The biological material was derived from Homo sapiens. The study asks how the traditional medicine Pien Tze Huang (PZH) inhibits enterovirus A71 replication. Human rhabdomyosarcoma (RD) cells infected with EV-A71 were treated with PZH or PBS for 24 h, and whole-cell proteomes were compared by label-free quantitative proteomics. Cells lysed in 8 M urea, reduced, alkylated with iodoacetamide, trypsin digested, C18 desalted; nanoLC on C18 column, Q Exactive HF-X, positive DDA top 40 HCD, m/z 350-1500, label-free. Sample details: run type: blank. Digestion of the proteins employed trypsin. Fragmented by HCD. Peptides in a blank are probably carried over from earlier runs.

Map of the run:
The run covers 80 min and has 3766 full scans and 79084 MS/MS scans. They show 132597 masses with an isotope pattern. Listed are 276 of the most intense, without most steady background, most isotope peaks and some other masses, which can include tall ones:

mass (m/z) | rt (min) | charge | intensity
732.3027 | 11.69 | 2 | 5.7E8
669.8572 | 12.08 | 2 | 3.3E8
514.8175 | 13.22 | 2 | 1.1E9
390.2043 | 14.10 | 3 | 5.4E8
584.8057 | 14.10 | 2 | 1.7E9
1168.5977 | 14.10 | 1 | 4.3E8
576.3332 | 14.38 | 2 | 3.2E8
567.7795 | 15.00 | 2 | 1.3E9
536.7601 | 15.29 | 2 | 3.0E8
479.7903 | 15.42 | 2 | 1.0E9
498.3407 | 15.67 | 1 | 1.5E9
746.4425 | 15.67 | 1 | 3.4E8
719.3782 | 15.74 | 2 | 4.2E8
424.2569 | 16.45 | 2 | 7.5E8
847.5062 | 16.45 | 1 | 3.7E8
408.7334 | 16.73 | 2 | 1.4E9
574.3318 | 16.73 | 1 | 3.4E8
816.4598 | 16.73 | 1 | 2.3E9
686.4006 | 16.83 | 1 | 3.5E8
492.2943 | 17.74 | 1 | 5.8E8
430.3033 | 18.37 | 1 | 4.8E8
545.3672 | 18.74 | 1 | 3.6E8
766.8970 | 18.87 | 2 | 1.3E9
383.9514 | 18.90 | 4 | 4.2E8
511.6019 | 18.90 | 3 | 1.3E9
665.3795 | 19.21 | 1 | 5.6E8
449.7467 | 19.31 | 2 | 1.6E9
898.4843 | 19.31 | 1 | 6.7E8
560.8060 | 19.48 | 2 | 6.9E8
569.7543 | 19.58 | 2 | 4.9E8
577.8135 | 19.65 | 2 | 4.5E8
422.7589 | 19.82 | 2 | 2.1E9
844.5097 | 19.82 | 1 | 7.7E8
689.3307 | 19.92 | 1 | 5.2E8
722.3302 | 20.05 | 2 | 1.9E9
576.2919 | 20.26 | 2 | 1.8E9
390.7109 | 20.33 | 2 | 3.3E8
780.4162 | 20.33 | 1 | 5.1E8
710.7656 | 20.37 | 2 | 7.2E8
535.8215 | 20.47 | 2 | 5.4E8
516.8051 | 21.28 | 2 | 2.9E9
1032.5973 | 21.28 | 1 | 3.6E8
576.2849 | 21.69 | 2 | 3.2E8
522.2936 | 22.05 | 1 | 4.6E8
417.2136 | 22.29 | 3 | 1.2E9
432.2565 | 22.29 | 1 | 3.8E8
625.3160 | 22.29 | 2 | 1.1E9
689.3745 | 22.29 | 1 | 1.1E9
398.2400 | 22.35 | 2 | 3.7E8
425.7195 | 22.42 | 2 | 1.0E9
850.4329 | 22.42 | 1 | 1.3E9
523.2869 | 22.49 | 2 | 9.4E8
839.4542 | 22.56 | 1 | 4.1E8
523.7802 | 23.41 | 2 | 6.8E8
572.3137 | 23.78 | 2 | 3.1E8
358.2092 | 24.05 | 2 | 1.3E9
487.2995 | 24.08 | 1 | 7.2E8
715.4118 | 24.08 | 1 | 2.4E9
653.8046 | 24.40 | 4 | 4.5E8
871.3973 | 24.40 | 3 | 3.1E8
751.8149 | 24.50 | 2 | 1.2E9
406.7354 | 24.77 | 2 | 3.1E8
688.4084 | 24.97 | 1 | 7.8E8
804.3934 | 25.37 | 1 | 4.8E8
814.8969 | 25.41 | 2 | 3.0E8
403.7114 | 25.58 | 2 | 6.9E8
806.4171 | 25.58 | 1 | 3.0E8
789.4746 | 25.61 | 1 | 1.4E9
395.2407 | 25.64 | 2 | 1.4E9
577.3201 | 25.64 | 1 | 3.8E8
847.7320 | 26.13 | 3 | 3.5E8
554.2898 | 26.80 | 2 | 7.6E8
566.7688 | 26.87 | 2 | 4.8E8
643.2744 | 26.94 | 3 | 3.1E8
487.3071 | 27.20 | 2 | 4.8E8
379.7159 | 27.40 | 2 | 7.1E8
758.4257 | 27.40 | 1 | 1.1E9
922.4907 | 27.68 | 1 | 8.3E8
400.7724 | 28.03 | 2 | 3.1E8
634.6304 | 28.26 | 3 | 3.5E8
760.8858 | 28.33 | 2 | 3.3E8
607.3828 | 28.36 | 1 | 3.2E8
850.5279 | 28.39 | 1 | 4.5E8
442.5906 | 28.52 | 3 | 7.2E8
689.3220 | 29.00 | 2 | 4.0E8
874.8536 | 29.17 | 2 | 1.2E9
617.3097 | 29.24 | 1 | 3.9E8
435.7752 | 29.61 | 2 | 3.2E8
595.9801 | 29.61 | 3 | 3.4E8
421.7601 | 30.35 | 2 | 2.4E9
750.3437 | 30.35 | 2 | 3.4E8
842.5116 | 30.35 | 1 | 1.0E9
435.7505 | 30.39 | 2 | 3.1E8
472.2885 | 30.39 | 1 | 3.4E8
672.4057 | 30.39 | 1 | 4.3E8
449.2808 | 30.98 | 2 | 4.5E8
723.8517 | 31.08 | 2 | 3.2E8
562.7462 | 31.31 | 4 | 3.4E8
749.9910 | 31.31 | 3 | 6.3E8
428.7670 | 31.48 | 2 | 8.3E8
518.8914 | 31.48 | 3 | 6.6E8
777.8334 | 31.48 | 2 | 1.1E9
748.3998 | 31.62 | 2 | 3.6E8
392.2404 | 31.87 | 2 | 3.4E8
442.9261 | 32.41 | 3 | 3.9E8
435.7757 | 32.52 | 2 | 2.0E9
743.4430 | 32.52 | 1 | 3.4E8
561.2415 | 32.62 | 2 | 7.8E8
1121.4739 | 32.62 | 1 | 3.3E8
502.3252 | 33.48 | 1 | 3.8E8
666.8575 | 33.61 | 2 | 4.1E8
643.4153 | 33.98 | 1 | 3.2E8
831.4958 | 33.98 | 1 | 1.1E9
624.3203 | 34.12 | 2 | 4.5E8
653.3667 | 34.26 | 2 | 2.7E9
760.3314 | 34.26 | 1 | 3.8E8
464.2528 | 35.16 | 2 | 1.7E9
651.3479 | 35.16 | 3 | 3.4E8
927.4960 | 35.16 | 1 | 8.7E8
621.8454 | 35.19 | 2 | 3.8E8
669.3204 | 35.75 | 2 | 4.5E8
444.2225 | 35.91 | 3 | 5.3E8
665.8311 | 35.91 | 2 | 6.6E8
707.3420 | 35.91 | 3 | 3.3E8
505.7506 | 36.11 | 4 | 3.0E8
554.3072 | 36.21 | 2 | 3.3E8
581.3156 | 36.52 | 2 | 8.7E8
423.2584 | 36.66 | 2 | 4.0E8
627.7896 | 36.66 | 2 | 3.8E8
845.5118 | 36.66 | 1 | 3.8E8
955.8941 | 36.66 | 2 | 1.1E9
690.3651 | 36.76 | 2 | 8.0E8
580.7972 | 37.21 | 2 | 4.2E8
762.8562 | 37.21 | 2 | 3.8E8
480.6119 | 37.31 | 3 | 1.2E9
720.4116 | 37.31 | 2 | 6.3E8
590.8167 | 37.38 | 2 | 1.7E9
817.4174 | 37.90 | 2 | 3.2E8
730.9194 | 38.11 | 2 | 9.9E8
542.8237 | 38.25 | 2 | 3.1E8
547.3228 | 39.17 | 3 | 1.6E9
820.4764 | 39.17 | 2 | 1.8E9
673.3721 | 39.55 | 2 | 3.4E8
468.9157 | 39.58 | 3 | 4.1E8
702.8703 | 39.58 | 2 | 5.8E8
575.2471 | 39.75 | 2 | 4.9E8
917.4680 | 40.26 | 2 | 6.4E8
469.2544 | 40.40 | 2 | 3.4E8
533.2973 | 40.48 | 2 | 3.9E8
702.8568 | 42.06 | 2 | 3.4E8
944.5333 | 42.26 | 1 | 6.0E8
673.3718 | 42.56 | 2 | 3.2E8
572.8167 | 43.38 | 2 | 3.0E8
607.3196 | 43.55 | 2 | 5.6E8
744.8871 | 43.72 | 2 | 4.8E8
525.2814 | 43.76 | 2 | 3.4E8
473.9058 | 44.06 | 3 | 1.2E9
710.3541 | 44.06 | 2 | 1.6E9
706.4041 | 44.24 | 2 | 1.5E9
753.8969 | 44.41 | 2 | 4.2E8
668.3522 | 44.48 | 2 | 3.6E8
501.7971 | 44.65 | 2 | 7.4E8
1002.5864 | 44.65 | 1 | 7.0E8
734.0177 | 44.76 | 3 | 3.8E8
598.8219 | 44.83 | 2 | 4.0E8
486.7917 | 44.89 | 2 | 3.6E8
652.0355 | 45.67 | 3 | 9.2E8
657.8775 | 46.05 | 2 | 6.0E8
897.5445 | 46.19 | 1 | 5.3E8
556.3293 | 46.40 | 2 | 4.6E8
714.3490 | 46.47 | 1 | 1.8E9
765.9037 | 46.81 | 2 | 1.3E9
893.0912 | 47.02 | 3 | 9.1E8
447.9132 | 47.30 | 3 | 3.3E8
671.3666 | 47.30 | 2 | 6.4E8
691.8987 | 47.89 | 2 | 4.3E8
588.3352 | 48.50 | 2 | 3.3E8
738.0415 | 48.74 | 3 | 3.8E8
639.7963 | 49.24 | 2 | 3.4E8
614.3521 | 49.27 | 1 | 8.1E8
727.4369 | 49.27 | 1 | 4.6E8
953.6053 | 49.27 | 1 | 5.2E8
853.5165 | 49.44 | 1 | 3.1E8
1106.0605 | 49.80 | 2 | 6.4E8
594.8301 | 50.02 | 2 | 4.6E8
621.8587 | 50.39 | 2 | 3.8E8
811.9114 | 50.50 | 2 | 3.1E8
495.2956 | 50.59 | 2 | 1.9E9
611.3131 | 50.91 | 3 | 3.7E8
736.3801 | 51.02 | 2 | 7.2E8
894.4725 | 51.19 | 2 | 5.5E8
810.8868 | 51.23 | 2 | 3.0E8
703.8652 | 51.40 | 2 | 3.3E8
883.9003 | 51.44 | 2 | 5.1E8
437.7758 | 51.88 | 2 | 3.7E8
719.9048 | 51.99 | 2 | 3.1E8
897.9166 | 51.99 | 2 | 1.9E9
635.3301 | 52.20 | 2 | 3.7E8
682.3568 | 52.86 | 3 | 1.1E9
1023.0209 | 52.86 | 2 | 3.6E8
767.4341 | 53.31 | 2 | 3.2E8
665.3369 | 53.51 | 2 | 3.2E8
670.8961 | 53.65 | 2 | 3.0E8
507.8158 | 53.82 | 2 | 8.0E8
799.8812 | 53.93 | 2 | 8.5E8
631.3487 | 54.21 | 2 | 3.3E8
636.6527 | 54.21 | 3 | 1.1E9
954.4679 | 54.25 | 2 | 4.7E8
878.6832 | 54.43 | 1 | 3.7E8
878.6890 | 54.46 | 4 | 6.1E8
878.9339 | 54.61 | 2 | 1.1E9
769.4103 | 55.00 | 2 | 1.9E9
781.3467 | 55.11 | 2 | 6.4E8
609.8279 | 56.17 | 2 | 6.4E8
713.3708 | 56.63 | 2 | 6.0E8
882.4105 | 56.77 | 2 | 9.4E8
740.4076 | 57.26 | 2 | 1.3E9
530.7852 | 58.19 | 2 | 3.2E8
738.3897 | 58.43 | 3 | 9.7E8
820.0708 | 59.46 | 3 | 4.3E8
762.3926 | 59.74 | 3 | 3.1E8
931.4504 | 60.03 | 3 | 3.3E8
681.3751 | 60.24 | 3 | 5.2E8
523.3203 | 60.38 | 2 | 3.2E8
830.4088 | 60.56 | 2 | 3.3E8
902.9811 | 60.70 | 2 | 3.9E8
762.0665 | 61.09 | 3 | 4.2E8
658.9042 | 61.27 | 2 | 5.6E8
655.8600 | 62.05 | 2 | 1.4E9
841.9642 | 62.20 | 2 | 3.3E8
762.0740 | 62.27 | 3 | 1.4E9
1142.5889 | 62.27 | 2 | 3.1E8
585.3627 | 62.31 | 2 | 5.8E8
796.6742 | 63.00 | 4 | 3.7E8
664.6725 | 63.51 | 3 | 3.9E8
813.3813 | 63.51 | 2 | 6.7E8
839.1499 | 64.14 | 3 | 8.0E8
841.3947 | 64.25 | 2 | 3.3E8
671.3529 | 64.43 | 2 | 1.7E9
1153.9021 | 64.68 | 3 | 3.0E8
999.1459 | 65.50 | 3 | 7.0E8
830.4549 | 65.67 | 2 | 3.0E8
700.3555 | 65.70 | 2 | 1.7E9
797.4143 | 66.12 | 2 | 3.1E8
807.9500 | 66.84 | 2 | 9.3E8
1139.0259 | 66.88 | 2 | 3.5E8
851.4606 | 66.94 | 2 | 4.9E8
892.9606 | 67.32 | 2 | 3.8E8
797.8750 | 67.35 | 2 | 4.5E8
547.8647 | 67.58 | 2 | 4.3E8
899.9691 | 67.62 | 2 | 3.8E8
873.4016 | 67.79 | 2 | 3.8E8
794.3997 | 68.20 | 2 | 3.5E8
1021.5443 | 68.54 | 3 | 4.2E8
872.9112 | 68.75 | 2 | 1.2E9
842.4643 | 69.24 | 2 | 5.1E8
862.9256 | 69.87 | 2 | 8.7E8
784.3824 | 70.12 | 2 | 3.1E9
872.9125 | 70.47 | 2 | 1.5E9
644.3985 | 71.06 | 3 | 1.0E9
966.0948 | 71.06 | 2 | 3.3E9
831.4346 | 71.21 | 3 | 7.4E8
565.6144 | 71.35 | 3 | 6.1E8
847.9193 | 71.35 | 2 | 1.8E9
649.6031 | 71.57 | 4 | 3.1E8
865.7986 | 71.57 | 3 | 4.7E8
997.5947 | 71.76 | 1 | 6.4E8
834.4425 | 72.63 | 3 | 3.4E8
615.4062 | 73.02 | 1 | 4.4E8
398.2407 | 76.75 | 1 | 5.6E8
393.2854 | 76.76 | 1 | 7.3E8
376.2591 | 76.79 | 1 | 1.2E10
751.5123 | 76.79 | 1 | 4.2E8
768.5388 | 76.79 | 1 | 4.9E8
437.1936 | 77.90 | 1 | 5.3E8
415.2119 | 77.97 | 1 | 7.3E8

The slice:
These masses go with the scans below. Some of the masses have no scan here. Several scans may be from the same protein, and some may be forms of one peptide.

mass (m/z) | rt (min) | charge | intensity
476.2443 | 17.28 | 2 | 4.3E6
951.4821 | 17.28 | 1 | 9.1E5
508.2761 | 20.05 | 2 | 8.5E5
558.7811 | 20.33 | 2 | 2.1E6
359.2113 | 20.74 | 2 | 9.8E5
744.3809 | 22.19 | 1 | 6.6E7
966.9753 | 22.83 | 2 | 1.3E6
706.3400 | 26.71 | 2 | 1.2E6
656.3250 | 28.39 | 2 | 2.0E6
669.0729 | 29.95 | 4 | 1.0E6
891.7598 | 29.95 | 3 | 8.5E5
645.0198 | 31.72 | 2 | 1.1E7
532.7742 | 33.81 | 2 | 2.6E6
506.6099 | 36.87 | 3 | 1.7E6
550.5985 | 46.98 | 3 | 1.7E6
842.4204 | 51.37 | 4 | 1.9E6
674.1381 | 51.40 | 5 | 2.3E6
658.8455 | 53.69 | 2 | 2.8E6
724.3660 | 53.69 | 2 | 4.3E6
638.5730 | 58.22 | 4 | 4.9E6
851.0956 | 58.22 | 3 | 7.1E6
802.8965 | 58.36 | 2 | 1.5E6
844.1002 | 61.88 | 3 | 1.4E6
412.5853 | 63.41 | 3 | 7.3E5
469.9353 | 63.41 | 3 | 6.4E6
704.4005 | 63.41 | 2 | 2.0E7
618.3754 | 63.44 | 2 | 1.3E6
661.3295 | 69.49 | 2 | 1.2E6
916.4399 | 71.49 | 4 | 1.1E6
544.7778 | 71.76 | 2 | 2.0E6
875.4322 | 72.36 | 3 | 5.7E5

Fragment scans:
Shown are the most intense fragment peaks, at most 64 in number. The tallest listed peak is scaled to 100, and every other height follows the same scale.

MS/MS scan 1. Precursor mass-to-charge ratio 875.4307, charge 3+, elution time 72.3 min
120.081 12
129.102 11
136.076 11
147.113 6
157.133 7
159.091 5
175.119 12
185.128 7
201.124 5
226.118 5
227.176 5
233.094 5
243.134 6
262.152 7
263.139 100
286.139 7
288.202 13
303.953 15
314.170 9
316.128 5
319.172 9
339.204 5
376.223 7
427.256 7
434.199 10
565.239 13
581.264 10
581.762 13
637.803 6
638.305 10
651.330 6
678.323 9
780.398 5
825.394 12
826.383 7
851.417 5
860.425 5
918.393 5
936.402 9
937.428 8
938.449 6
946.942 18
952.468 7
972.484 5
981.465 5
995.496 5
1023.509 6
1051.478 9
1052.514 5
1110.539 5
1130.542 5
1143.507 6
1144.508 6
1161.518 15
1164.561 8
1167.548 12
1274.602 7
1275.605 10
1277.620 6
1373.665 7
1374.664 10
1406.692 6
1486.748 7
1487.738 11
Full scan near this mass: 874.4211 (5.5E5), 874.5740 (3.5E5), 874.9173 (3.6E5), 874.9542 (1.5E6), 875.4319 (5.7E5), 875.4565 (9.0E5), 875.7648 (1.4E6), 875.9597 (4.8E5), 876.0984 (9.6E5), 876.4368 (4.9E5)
ID: ADVVFLSPPWGGPDYATAETFDIR (confidence 0.90)
Source protein: Trimethylguanosine synthase (TGS1, Q96RS0)
Fragment matches: imm. F at 120.081; imm. Y at 136.076; imm. W at 159.091; y1 at 175.119; b3 at 286.139; y2 at 288.202; y7 at 851.417; y17++ at 946.942; y8 at 952.468; y9 at 1023.509

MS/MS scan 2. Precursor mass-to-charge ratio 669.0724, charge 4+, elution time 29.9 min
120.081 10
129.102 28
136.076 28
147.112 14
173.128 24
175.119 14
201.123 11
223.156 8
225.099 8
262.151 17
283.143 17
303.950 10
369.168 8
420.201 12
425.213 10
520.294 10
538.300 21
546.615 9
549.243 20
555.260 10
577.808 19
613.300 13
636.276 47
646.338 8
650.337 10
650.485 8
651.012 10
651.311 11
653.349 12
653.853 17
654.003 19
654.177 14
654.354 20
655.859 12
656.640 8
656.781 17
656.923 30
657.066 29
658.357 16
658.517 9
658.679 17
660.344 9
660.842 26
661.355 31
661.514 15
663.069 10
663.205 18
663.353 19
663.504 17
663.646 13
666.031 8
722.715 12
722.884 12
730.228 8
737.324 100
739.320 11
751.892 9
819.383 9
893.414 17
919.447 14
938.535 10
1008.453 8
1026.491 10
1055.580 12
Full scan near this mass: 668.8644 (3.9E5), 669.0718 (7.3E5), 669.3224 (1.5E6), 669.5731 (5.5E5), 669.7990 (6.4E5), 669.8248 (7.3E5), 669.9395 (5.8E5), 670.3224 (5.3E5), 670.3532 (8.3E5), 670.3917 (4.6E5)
ID: SLSHLPLHSSKEDAYDGVTSENMR (confidence 0.99)
Source protein: Transmembrane protein 106B (TMEM106B, Q9NUM4)
Fragment matches: imm. Y at 136.076; a2 at 173.128; y1 at 175.119; b2 at 201.123; y6++ at 369.168; y3 at 420.201; b4 at 425.213; b5-H2O at 520.294; b5 at 538.300; y4 at 549.243; b17+++ at 613.300; y5 at 636.276; b12-NH3++ at 650.337; y6 at 737.324; b14++ at 751.892; y8 at 893.414; b17++ at 919.447; y9 at 1008.453

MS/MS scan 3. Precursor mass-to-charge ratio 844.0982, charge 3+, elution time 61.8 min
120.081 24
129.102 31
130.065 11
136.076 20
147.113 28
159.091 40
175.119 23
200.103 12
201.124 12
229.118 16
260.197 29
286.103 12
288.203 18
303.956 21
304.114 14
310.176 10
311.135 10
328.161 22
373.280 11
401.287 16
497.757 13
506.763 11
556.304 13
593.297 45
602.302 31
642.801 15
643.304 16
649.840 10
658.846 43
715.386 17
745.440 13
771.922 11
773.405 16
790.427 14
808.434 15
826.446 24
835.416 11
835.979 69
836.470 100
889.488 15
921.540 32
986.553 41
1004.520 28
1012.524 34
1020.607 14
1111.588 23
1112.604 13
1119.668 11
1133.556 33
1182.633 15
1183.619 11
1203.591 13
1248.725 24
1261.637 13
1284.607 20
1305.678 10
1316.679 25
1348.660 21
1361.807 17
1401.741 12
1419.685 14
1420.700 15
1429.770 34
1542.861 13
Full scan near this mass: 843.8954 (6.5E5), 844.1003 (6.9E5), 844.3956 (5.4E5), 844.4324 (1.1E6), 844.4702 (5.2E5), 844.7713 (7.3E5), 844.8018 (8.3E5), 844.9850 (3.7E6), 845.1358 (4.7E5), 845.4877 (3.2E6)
ID: RPLGDSLSWVASQEDTNC(cam)ILLR (confidence 0.99)
Source protein: Protein Mis18-alpha (MIS18A, Q9NYP9)
Fragment matches: imm. W at 159.091; y1 at 175.119; y2 at 288.203; y3 at 401.287; b9-H2O++ at 497.757; b9++ at 506.763; b10++ at 556.304; b8-H2O at 808.434; b8 at 826.446; y7 at 889.488; y8 at 1004.520; b9 at 1012.524; b10 at 1111.588; y9 at 1133.556; b11 at 1182.633; y10 at 1261.637; y11 at 1348.660; y12 at 1419.685; y12 isotope at 1420.700

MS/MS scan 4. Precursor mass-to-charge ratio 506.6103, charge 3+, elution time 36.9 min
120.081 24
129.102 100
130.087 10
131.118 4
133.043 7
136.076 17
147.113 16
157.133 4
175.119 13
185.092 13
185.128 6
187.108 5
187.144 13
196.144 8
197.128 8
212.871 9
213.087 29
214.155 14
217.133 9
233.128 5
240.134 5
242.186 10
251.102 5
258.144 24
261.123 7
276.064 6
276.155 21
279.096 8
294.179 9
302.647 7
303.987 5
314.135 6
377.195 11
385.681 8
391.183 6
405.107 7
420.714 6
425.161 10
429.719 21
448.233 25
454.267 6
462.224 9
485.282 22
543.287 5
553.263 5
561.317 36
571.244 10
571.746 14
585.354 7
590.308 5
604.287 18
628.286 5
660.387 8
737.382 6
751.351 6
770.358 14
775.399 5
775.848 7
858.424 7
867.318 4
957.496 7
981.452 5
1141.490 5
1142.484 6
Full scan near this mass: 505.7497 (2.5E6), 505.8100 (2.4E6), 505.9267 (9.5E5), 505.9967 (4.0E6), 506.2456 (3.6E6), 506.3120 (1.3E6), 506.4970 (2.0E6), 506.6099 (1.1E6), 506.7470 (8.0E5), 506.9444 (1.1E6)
ID: KREELSN(deam)VLAAMR (confidence 0.95)
Source protein: Large ribosomal subunit protein eL36 (RPL36, Q9Y3U8)
Fragment matches: y1 at 175.119; y3 at 377.195; b7-H2O++ at 420.714; b7++ at 429.719; y4 at 448.233; b4 at 543.287; y5 at 561.317; y6 at 660.387; b7 at 858.424; b8 at 957.496

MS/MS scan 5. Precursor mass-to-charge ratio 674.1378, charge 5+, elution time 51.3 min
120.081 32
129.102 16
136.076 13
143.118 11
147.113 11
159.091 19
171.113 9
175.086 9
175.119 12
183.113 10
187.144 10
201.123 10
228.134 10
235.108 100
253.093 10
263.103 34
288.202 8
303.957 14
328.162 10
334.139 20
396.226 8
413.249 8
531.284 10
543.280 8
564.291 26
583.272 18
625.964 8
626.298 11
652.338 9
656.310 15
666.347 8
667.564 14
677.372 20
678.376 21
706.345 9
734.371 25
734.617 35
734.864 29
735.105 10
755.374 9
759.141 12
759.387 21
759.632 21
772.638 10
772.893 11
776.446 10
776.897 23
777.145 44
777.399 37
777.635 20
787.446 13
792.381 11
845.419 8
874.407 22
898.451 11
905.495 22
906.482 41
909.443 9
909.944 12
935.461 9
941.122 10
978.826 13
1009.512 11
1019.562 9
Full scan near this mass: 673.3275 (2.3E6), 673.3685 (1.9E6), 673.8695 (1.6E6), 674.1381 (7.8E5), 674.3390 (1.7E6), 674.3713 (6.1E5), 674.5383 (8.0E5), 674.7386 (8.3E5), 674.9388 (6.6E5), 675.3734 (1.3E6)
ID: DFAVLEDHTLAHSLQEQEIEHHLASNVQR (confidence 0.90)
Source protein: Coiled-coil domain-containing protein 50 (CCDC50, Q8IVM0)
Fragment matches: imm. F at 120.081; y1 at 175.119; a2 at 235.108; b2 at 263.103; b3 at 334.139; y9++ at 531.284; y11++ at 652.338; y7 at 787.446; y14++ at 845.419; b23+++ at 898.451; y8-H2O at 906.482; y15++ at 909.443; y15++ isotope at 909.944; y24+++ at 941.122; y25+++ at 978.826; y17++ at 1009.512

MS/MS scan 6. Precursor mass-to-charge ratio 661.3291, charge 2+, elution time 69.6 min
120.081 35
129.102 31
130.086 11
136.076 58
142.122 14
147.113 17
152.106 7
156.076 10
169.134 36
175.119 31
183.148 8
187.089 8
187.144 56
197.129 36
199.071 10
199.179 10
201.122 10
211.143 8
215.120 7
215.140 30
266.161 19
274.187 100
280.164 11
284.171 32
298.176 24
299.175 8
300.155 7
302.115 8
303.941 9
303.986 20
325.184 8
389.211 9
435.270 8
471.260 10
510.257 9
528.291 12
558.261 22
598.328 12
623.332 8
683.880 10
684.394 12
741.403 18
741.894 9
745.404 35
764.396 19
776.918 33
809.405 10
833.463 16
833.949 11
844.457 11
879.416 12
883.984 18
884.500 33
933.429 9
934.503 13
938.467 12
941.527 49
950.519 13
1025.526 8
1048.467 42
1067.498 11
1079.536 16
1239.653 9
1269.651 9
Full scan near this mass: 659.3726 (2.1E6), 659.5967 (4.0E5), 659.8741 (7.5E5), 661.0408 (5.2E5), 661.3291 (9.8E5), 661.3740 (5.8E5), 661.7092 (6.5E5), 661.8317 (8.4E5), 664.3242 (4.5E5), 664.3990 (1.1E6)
ID: M(ox)LS(-h2o)LDFLDDVR (confidence 0.35)
Source protein: Signal peptidase complex catalytic subunit SEC11A (SEC11A, P67812), if the peptide is right
Fragment matches: imm. F at 120.081; y1 at 175.119; b2-CH4SO at 197.129; y2 at 274.187; y5-H2O++ at 300.155; y3 at 389.211; b5 at 558.261; y6 at 764.396; y7 at 879.416; b8 at 933.429; b9 at 1048.467

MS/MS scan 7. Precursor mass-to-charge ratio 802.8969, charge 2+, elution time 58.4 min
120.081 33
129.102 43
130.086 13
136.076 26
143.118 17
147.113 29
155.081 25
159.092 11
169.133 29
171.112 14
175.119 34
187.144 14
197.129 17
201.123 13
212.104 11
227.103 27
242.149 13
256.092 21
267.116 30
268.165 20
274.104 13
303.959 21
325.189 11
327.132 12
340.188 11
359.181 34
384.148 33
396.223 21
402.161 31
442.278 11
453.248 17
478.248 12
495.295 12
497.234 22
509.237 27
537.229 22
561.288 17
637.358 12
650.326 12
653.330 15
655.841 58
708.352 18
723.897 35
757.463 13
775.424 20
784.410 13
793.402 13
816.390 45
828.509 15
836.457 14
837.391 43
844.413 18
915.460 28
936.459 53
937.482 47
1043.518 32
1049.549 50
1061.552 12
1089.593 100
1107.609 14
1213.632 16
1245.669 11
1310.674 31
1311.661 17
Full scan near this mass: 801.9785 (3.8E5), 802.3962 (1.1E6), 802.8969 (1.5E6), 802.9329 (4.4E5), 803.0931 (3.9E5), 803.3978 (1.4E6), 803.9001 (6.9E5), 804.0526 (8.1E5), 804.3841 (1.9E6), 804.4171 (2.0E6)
ID: MYPGLQVYTFTER (confidence 0.99)
Source protein: Alpha-N-acetyl-neuraminyl-2,3-beta-galactosyl-1,3-N-acetyl-galactosaminide alpha-2,6-sialyltransferase (ST6GALNAC4, Q9H4F1)
Fragment matches: imm. F at 120.081; imm. Y at 136.076; y1 at 175.119; a2 at 267.116; int. PGL at 268.165; int. PGLQ at 396.223; int. PGLQV at 495.295; y5 at 653.330; y11++ at 655.841; y6 at 816.390; y7 at 915.460; y8 at 1043.518; y10 at 1213.632; y11 at 1310.674
Probable second peptide in the scan: DGTAGIPNLQLYDVK (2+), giving y1 at 147.113; b3 at 274.104; b5 at 402.161; y5 at 637.358; y9 at 1089.593

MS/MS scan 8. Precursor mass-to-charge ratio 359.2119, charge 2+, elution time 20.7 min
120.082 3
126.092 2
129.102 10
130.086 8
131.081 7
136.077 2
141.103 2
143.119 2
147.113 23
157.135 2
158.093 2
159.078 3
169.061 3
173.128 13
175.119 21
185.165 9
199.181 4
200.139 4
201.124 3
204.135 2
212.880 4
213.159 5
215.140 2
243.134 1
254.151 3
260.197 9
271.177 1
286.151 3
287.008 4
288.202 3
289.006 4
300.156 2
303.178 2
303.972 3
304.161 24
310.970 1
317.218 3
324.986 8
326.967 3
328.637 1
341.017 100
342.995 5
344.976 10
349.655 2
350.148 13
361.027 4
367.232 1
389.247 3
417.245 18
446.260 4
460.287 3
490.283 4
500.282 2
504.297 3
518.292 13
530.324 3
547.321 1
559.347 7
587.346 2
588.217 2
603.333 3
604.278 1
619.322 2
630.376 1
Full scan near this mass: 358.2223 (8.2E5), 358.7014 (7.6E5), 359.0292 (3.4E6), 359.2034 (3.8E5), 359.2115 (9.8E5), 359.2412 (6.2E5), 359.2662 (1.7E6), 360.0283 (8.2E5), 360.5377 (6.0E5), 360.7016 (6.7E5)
ID: SAIEGIK (confidence 0.85) / SALEGLK (confidence 0.15)
The I/L forms fit the peaks equally well.
Source protein: Kinesin-like protein KIF1C (KIF1C, O43896) (or a close relative)
Fragment matches (best match): y1-H2O at 129.102; y1-NH3 at 130.086; a2 at 131.081; y1 at 147.113; b2 at 159.078; b3-H2O at 254.151; y2 at 260.197; y3 at 317.218; y4 at 446.260; y5 at 559.347; y6 at 630.376

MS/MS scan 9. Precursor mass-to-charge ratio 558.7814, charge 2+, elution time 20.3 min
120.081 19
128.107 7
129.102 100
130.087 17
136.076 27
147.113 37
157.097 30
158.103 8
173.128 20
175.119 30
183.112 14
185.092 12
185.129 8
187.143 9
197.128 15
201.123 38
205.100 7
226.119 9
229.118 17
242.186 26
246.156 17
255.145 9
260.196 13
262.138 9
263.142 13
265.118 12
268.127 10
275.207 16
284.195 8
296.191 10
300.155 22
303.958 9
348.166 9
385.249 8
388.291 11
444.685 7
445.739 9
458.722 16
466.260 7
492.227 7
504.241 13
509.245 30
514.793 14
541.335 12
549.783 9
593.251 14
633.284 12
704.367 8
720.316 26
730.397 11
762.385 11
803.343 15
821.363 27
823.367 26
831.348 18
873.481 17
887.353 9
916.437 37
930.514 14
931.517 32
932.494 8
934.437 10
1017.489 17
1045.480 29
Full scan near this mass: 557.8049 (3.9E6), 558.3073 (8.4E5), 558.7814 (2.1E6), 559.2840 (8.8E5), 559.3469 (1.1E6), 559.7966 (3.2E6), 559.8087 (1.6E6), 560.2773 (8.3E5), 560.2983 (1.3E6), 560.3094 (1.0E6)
ID: VTLT(-h2o)SEEEAR (confidence 0.85)
Source protein: L-lactate dehydrogenase A chain (LDHA, P00338)
Fragment matches: a2 at 173.128; y1 at 175.119; b2-H2O at 183.112; b2 at 201.123; y2 at 246.156; y8++ at 458.722; y4 at 504.241; y9++ at 509.245; y5 at 633.284; y6 at 720.316; y8 at 916.437; y9 at 1017.489

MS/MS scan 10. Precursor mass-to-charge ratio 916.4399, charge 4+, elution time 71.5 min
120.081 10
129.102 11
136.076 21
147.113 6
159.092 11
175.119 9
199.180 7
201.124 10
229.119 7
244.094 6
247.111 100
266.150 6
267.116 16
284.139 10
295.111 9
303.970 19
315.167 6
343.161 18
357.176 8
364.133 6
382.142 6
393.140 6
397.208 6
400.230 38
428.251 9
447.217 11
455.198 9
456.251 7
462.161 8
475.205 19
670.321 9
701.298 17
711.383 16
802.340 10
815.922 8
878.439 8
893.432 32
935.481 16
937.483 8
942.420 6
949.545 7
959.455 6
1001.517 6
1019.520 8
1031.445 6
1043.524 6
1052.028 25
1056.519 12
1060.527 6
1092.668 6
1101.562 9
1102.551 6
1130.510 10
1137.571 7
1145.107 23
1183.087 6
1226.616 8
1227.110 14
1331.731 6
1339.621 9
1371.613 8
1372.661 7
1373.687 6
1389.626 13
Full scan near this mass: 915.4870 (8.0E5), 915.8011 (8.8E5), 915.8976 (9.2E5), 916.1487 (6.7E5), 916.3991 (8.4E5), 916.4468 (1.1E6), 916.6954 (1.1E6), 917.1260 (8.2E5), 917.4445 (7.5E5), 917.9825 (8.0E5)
ID: DLDFSTSHGAVSATPPAPTLVSGDPWYPWYNWK (confidence 0.60)
Source protein: Small ribosomal subunit protein mS40 (MRPS18B, Q9Y676), if the peptide is right
Fragment matches: imm. F at 120.081; y1-H2O at 129.102; imm. Y at 136.076; y1 at 147.113; imm. W at 159.092; a2 at 201.124; b2 at 229.119; int. PPA at 266.150; int. GAVS at 315.167; int. SATP at 357.176; y6++ at 447.217; y9++ at 670.321; y6 at 893.432; b10 at 1031.445; b11 at 1130.510; y19++ at 1137.571; y9 at 1339.621; b14-H2O at 1371.613; b14 at 1389.626

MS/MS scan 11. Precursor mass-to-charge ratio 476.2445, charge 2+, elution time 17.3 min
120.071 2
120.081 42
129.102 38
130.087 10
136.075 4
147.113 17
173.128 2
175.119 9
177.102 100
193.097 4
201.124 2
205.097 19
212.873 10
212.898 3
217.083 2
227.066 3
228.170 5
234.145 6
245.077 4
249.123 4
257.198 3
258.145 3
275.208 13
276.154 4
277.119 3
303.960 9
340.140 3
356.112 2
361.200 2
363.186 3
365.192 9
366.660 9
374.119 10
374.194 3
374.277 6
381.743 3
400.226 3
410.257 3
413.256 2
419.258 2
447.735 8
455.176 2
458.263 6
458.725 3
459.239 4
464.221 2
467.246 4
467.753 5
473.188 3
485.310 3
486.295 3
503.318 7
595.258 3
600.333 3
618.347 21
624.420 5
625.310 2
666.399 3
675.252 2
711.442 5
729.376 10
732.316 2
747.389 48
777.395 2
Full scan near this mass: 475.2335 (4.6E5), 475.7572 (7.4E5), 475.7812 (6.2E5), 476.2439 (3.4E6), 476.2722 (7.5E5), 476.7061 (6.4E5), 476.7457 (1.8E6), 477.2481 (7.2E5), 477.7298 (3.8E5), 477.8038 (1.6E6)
ID: GFEDEVKK (confidence 0.99)
Source protein: eIF5-mimic protein 2 (BZW1, Q7L1Q6)
Fragment matches: imm. F at 120.081; y1-H2O at 129.102; y1-NH3 at 130.087; y1 at 147.113; a2 at 177.102; b2 at 205.097; int. ED-CO at 217.083; int. ED-H2O at 227.066; int. VK at 228.170; int. ED at 245.077; int. FE-CO at 249.123; y2-H2O at 257.198; y2 at 275.208; int. FE at 277.119; int. EDE-H2O at 356.112; y6-H2O++ at 365.192; int. EDE at 374.119; y6++ at 374.194; y3 at 374.277; y7++ at 447.735; int. EDEV at 473.188; y4-H2O at 485.310; y4-NH3 at 486.295; y4 at 503.318; y5-H2O at 600.333; y5 at 618.347; y6-H2O at 729.376; y6 at 747.389

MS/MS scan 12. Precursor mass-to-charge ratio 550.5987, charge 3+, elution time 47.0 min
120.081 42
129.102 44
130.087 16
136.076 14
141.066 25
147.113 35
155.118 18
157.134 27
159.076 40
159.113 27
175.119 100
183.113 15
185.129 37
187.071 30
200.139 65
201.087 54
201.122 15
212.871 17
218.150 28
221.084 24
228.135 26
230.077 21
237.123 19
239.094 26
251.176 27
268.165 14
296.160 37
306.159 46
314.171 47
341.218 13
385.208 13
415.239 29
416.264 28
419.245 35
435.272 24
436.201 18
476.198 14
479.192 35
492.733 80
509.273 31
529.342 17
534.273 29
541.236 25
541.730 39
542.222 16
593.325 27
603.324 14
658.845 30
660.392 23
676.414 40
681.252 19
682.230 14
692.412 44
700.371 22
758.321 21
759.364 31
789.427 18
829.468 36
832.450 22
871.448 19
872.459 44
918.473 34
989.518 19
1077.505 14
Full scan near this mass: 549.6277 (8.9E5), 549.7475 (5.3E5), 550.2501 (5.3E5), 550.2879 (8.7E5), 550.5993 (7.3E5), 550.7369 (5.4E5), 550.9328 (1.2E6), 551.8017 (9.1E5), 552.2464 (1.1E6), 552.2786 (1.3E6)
ID: GEM(ox)MDLQHGSLFLR (confidence 0.90) / GEMM(ox)DLQHGSLFLR (confidence 0.10)
Localization is not certain.
Source protein: L-lactate dehydrogenase A chain (LDHA, P00338)
Fragment matches (best match): imm. F at 120.081; a2 at 159.076; y1 at 175.119; b2 at 187.071; y7++ at 415.239; y3 at 435.272; y10++ at 593.325; y11++ at 658.845; y6 at 692.412; y7 at 829.468

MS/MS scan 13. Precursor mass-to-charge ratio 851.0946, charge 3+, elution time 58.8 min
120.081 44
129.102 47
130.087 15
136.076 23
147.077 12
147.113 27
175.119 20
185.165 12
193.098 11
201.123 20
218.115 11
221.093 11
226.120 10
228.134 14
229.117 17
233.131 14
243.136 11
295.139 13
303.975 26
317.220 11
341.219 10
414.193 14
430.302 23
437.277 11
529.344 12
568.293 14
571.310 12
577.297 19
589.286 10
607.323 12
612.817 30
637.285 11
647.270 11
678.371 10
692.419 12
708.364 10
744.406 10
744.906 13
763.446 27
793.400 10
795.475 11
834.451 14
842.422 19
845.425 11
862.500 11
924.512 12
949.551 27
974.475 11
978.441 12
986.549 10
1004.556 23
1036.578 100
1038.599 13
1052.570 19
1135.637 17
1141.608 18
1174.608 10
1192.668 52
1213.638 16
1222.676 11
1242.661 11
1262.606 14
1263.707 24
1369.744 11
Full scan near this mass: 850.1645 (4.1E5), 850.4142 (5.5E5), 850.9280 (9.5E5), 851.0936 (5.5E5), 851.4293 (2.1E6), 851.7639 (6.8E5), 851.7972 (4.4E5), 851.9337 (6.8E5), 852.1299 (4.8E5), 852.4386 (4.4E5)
ID: KNNFSDTGNFGFGIQEHIDLGIK (confidence 0.90)
Source protein: Large ribosomal subunit protein uL5 (RPL11, P62913)
Fragment matches: imm. F at 120.081; y1-H2O at 129.102; y1-NH3 at 130.087; y1 at 147.113; b2-NH3 at 226.120; y3 at 317.220; y4 at 430.302; y7 at 795.475; y8 at 924.512; y9 at 1052.570; y11 at 1222.676; y12 at 1369.744

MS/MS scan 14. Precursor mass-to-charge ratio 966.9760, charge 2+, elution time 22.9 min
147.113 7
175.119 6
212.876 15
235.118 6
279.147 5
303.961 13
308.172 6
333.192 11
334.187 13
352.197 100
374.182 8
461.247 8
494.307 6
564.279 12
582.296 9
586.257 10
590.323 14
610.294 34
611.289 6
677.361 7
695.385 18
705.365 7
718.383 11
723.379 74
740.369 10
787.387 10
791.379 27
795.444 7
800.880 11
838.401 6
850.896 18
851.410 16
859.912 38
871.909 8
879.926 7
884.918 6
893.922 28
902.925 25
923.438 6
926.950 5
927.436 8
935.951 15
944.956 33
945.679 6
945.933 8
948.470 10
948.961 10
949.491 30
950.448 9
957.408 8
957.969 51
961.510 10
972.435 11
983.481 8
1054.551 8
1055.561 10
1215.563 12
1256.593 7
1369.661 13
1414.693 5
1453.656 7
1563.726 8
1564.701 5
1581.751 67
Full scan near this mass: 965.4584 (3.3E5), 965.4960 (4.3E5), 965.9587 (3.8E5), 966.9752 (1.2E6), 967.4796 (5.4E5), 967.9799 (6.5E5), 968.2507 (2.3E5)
ID: TLHPDLGTDKDKEQWK with a sodium ion in place of a proton (+21.982 Da) (unlocalised) (confidence 0.90)
Source protein: L-lactate dehydrogenase A chain (LDHA, P00338)
Fragment matches: y1 at 147.113; int. HP at 235.118; y2 at 333.192; b3-H2O at 334.187; b3 at 352.197; y3 at 461.247; b5 at 564.279; b6 at 677.361; y5 at 718.383; y13++ at 791.379; b14++ at 800.880; y14-H2O++ at 850.896; y14++ at 859.912; b15-H2O++ at 884.918; b15++ at 893.922; precursor-H2O++ at 957.969; y7 at 961.510; b9 at 972.435; b11 at 1215.563; y10 at 1256.593; y11 at 1369.661; y13-H2O at 1563.726; y13 at 1581.751

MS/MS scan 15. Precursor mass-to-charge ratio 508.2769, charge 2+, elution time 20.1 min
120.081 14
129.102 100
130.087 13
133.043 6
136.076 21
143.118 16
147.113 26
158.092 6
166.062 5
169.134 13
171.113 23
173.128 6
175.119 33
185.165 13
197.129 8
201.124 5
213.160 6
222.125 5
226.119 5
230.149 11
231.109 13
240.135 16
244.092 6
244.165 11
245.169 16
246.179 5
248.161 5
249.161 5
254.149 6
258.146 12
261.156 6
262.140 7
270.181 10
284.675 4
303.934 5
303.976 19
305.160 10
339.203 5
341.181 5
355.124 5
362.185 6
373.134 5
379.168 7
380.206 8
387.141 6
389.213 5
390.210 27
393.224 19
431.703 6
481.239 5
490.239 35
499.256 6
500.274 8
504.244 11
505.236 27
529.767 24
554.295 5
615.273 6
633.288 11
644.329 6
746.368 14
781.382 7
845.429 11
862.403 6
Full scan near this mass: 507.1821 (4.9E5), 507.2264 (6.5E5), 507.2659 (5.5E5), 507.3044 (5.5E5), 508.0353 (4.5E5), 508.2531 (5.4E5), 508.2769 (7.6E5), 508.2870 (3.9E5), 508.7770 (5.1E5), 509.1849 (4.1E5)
ID: VAVLEN(deam)QNK (confidence 0.90) / VAVLENQN(deam)K (confidence 0.10)
Localization is not certain.
Source protein: Cyclic AMP-responsive element-binding protein 1 (CREB1, P16220) (or a close relative)
Fragment matches (best match): y1-H2O at 129.102; y1-NH3 at 130.087; a2 at 143.118; y1 at 147.113; b2 at 171.113; y2 at 261.156; b3 at 270.181; y3 at 389.213; y4 at 504.244; y5-H2O at 615.273; y5 at 633.288; y6 at 746.368; y7 at 845.429

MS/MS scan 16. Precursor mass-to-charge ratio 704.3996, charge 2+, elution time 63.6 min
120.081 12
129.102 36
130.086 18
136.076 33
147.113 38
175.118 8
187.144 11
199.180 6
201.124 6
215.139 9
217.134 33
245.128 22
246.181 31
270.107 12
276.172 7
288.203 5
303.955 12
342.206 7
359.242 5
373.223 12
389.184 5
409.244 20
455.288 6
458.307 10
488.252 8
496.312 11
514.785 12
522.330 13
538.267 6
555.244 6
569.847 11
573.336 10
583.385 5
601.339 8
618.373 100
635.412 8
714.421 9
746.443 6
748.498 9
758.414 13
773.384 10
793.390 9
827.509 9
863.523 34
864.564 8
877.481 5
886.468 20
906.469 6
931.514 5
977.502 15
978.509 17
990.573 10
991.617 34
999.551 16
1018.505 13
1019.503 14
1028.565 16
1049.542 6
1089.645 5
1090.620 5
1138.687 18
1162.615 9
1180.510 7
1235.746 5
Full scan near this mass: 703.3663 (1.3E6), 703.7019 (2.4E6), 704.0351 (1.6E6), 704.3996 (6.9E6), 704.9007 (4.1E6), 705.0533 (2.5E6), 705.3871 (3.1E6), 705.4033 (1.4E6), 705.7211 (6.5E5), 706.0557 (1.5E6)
ID: GDPFKDIILYVK (confidence 0.99)
Source protein: eIF5-mimic protein 2 (BZW1, Q7L1Q6)
Fragment matches: imm. F at 120.081; y1-H2O at 129.102; y1-NH3 at 130.086; imm. Y at 136.076; y1 at 147.113; int. PF-CO at 217.134; int. PF at 245.128; y2 at 246.181; b3 at 270.107; int. FK at 276.172; int. PFK at 373.223; y3 at 409.244; int. DIIL at 455.288; int. DPFK at 488.252; y8++ at 496.312; y4 at 522.330; y9++ at 569.847; y10++ at 618.373; y5 at 635.412; int. PFKDII at 714.421; y6 at 748.498; b7 at 773.384; y7 at 863.523; b8 at 886.468; y8 at 991.617; b9 at 999.551; y9 at 1138.687; b10 at 1162.615; y10 at 1235.746

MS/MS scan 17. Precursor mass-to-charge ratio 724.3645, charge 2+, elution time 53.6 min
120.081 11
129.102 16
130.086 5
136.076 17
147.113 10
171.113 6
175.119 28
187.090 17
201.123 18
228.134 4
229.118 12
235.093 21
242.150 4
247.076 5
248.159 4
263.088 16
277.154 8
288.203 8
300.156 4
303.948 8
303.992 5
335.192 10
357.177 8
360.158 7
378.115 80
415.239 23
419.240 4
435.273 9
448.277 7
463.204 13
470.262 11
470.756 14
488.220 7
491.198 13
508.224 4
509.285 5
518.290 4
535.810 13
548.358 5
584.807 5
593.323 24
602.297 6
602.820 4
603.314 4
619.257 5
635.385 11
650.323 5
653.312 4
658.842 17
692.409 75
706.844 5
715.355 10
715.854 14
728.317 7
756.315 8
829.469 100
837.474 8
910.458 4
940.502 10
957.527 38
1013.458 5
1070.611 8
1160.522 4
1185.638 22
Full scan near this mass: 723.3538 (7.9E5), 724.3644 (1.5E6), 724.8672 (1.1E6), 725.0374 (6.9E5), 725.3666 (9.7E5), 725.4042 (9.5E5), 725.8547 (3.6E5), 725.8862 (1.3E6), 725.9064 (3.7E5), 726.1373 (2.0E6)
Compared with scan 12, the neutral mass is about 202.06 Da lighter. The peaks in common include that scan's y1, y3, y6, y7, y7++, y10++ and y11++.
ID: MMDLQHGSLFLR (confidence 0.99)
Source protein: L-lactate dehydrogenase A chain (LDHA, P00338)
Fragment matches: imm. F at 120.081; y1 at 175.119; int. SL at 201.123; int. DL at 229.118; a2 at 235.093; int. LQ at 242.150; int. MD at 247.076; b2 at 263.088; y2 at 288.203; int. DLQ at 357.177; int. MDL at 360.158; b3 at 378.115; y7++ at 415.239; y3 at 435.273; a4 at 463.204; y8-H2O++ at 470.262; y8-NH3++ at 470.756; int. MDLQ at 488.220; b4 at 491.198; y9++ at 535.810; y4 at 548.358; y10-NH3++ at 584.807; y10++ at 593.323; b5 at 619.257; y5 at 635.385; y11-NH3++ at 650.323; y11++ at 658.842; y6 at 692.409; precursor-H2O++ at 715.355; precursor-NH3++ at 715.854; a6 at 728.317; b6 at 756.315; y7 at 829.469; y8-NH3 at 940.502; y8 at 957.527; b9 at 1013.458; y9 at 1070.611; b10 at 1160.522; y10 at 1185.638

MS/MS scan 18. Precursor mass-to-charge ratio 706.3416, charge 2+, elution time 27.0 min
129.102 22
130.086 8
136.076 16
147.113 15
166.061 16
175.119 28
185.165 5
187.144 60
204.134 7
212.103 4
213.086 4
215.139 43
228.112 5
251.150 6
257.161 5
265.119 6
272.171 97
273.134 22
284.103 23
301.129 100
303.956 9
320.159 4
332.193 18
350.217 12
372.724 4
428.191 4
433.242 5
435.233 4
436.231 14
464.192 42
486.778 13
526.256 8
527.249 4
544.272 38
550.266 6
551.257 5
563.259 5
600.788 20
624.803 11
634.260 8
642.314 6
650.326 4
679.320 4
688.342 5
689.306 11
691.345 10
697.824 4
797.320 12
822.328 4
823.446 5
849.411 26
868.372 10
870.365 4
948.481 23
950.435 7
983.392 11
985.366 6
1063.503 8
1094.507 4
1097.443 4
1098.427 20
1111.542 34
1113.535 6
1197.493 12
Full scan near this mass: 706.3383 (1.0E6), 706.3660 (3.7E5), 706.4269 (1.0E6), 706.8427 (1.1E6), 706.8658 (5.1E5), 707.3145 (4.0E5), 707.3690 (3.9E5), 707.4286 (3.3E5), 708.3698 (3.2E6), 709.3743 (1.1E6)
ID: YHYVGTFPDGQK (confidence 0.99)
Source protein: Peptidyl-prolyl cis-trans isomerase FKBP9 (FKBP9, O95302)
Fragment matches: y1-H2O at 129.102; y1-NH3 at 130.086; imm. Y at 136.076; y1 at 147.113; int. PD at 213.086; y2-H2O at 257.161; a2 at 273.134; b2 at 301.129; int. YVG at 320.159; y3 at 332.193; b3 at 464.192; y5-NH3 at 527.249; y5 at 544.272; b4 at 563.259; y11++ at 624.803; y6 at 691.345; precursor-NH3++ at 697.824; y8 at 849.411; y9 at 948.481; y10-NH3 at 1094.507; y10 at 1111.542

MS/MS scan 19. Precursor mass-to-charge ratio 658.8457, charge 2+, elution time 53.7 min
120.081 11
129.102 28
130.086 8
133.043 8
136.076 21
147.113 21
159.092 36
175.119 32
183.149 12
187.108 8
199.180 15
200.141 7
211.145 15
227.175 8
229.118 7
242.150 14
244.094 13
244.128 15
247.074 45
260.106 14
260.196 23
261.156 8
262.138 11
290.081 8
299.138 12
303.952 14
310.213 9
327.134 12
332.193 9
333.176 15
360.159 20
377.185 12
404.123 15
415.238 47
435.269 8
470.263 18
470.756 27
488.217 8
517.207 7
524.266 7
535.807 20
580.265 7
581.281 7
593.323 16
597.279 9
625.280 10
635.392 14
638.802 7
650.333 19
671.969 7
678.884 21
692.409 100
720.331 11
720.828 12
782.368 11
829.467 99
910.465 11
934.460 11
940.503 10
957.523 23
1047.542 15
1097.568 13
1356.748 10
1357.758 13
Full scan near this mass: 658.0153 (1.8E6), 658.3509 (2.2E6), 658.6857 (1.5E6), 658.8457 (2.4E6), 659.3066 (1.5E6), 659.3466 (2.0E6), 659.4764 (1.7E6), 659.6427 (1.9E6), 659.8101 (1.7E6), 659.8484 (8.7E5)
Compared with scan 17, the neutral mass is about 131.04 Da lighter. The two peak together, so the shorter may have broken off the longer in the ion source. The peaks in common include that scan's y3, y5, y6, y7, y7++, y8, y9++ and y10++. Shifted by that mass: that scan's b3 to 247.074 (b2 here), b4 to 360.159 (b3 here), b5 to 488.217 (b4 here), b6 to 625.280 (b5 here).
ID: MDLQHGSLFLR (confidence 0.99)
Source protein: L-lactate dehydrogenase A chain (LDHA, P00338)
Fragment matches: imm. F at 120.081; y1 at 175.119; int. DL at 229.118; int. LQ at 242.150; b2 at 247.074; b3 at 360.159; y7++ at 415.238; y3 at 435.269; y8-H2O++ at 470.263; y8-NH3++ at 470.756; b4 at 488.217; y9++ at 535.807; y10++ at 593.323; a5 at 597.279; b5 at 625.280; y5 at 635.392; precursor-NH3++ at 650.333; y6 at 692.409; y7 at 829.467; y8-NH3 at 940.503; y8 at 957.523

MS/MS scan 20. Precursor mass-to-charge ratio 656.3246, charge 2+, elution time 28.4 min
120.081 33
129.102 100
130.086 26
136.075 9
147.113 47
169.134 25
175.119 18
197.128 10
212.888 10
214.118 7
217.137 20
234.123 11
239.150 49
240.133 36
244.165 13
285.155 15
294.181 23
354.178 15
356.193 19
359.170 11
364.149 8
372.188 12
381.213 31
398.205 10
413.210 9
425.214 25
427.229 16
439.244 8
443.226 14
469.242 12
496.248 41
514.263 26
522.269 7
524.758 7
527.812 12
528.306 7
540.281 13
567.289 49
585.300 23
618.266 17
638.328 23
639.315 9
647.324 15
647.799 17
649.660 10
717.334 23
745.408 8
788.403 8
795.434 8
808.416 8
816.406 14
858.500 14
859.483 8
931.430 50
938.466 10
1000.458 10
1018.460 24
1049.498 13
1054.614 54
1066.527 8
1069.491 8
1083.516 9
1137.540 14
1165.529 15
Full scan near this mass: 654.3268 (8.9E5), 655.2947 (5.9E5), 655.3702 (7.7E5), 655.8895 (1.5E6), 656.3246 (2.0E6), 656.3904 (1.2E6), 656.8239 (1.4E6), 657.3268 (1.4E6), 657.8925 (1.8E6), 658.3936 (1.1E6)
ID: RDSQMVVDSFK (confidence 0.99)
Source protein: Formin-binding protein 1-like (FNBP1L, Q5T0N5)
Fragment matches: imm. F at 120.081; y1-H2O at 129.102; y1-NH3 at 130.086; y1 at 147.113; y2 at 294.181; b3 at 359.170; y3 at 381.213; y7++ at 413.210; b5 at 618.266; b6 at 717.334; a7 at 788.403; b7 at 816.406; b8 at 931.430; b9-H2O at 1000.458; b9 at 1018.460; a10 at 1137.540; b10 at 1165.529

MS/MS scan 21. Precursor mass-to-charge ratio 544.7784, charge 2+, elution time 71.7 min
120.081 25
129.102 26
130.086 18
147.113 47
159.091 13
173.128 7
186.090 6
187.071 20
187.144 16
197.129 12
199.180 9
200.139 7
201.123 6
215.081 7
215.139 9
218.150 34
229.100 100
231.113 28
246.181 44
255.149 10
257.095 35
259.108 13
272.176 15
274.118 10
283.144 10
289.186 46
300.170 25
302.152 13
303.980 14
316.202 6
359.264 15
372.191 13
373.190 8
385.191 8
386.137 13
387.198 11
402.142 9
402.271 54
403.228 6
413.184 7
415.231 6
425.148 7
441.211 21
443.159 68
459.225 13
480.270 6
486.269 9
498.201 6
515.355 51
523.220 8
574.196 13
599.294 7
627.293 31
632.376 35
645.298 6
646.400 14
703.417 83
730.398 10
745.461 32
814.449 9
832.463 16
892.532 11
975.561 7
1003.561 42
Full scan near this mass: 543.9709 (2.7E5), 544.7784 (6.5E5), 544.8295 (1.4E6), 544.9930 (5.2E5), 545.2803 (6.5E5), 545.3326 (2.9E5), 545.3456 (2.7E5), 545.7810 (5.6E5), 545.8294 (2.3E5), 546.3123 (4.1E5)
ID: C(pyrocam)LEGMILAAK (confidence 0.75)
Source protein: Formin-binding protein 1-like (FNBP1L, Q5T0N5), if the peptide is right
Fragment matches: y1-H2O at 129.102; y1-NH3 at 130.086; y1 at 147.113; int. EG at 187.071; y2-H2O at 200.139; y2-NH3 at 201.123; y2 at 218.150; a2 at 229.100; b2 at 257.095; y3 at 289.186; int. GMI at 302.152; b3 at 386.137; y4 at 402.271; b4-H2O at 425.148; b4 at 443.159; y5 at 515.355; b5 at 574.196; y6 at 646.400; y7 at 703.417; y8-H2O at 814.449; y8 at 832.463

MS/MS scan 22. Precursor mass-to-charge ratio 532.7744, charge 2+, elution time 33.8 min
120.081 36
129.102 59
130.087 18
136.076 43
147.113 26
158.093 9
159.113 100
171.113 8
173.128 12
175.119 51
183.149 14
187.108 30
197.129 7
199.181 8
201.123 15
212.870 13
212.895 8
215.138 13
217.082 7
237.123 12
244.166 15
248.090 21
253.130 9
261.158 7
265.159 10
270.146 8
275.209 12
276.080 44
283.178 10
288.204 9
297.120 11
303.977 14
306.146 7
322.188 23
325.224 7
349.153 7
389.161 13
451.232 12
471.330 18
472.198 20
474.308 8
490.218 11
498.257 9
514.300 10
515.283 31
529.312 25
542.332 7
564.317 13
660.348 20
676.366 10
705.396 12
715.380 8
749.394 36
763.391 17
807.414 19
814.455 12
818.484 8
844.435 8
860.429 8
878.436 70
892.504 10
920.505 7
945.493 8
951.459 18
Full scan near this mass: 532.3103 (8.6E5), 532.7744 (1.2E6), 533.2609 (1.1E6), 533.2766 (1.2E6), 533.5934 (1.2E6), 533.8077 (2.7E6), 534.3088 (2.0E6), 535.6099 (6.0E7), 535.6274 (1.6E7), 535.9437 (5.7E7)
ID: LGMSSDLVSR (confidence 0.90)
Source protein: Protein mono-ADP-ribosyltransferase PARP12 (PARP12, Q9H0J9)
Fragment matches: y1-NH3 at 158.093; b2 at 171.113; y1 at 175.119; y4 at 474.308; y6 at 676.366; y7 at 763.391; y9 at 951.459

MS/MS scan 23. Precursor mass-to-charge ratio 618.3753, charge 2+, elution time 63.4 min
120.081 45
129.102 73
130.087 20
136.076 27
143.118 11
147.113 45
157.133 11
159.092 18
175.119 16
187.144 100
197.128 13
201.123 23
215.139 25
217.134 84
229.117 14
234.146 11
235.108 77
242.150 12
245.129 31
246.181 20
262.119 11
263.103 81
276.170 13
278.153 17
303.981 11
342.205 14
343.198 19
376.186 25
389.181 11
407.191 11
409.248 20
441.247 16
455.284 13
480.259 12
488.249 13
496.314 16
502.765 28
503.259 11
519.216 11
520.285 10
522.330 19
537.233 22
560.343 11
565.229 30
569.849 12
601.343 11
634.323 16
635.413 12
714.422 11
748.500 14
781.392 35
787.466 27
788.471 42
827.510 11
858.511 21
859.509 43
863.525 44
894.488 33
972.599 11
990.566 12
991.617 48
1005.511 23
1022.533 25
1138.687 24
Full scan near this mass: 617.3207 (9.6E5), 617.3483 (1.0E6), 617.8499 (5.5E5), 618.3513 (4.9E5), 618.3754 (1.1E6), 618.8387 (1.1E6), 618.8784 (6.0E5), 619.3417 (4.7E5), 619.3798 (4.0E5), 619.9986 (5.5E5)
Compared with scan 16, the neutral mass is about 172.05 Da lighter. Recurring here: scan 16's y4, y5, y6, y7, y8, y8++, y9 and y9++. Moved by the same mass: that scan's b7 to 601.343 (b5 here), b8 to 714.422 (b6 here), b9 to 827.510 (b7 here), b10 to 990.566 (b8 here).
ID: PFKDIILYVK (confidence 0.99)
Source protein: eIF5-mimic protein 2 (BZW1, Q7L1Q6)
Fragment matches: imm. F at 120.081; y1-H2O at 129.102; y1-NH3 at 130.087; imm. Y at 136.076; y1 at 147.113; a2 at 217.134; b2 at 245.129; y2 at 246.181; int. DII at 342.205; y3 at 409.248; int. DIIL at 455.284; b4 at 488.249; y8++ at 496.314; y4 at 522.330; y9++ at 569.849; b5 at 601.343; y5 at 635.413; b6 at 714.422; y6 at 748.500; b7 at 827.510; y7 at 863.525; b8 at 990.566; y8 at 991.617; y9 at 1138.687

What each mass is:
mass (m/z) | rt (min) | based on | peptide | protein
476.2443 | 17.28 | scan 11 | GFEDEVKK | BZW1
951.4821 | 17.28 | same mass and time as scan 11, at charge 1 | GFEDEVKK | BZW1
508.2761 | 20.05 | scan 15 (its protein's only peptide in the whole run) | VAVLEN(deam)QNK (site uncertain) | CREB1 (or a close relative) (rests on one peptide)
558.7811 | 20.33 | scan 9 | VTLT(-h2o)SEEEAR | LDHA
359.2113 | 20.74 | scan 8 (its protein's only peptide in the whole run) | SAIEGIK | KIF1C (or a close relative) (rests on one peptide)
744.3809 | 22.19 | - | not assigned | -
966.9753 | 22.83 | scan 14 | TLHPDLGTDKDKEQWK and a sodium ion in place of a proton (+21.982 Da), position not fixed by the fragments | LDHA
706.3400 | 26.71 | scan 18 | YHYVGTFPDGQK | FKBP9
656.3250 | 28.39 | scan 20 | RDSQMVVDSFK | FNBP1L
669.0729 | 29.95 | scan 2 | SLSHLPLHSSKEDAYDGVTSENMR | TMEM106B
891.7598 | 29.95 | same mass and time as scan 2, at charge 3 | SLSHLPLHSSKEDAYDGVTSENMR | TMEM106B
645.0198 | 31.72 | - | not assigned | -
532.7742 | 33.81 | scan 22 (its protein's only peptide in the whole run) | LGMSSDLVSR | PARP12 (rests on one peptide)
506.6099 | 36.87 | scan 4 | KREELSN(deam)VLAAMR | RPL36
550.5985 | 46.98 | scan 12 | GEM(ox)MDLQHGSLFLR (site uncertain) | LDHA
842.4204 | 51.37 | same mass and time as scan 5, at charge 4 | DFAVLEDHTLAHSLQEQEIEHHLASNVQR | CCDC50
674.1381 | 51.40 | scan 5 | DFAVLEDHTLAHSLQEQEIEHHLASNVQR | CCDC50
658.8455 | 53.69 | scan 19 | MDLQHGSLFLR | LDHA
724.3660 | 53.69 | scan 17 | MMDLQHGSLFLR | LDHA
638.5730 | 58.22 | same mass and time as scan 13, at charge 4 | KNNFSDTGNFGFGIQEHIDLGIK | RPL11
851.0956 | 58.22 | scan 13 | KNNFSDTGNFGFGIQEHIDLGIK | RPL11
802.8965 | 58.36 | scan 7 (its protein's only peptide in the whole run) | MYPGLQVYTFTER | ST6GALNAC4 (rests on one peptide)
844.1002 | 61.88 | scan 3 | RPLGDSLSWVASQEDTNC(cam)ILLR | MIS18A
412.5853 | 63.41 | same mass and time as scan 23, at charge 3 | PFKDIILYVK | BZW1
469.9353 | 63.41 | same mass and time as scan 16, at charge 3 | GDPFKDIILYVK | BZW1
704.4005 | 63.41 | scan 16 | GDPFKDIILYVK | BZW1
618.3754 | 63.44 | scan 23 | PFKDIILYVK | BZW1
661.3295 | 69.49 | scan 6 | M(ox)LS(-h2o)LDFLDDVR (only a guess) | SEC11A, if the peptide is right
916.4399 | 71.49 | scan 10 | DLDFSTSHGAVSATPPAPTLVSGDPWYPWYNWK (uncertain) | MRPS18B, if the peptide is right
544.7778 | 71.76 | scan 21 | C(pyrocam)LEGMILAAK (uncertain) | FNBP1L, if the peptide is right
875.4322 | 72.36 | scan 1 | ADVVFLSPPWGGPDYATAETFDIR | TGS1

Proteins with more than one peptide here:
- Scans 9, 12, 14, 17 and 19: 5 peptides of L-lactate dehydrogenase A chain (LDHA, P00338). These scans cover residues 60-73, 213-228 and 306-315 of its 332 residues.
- Scans 11, 16 and 23: 3 peptides of eIF5-mimic protein 2 (BZW1, Q7L1Q6). These scans cover residues 127-134 and 268-279 of its 419 residues.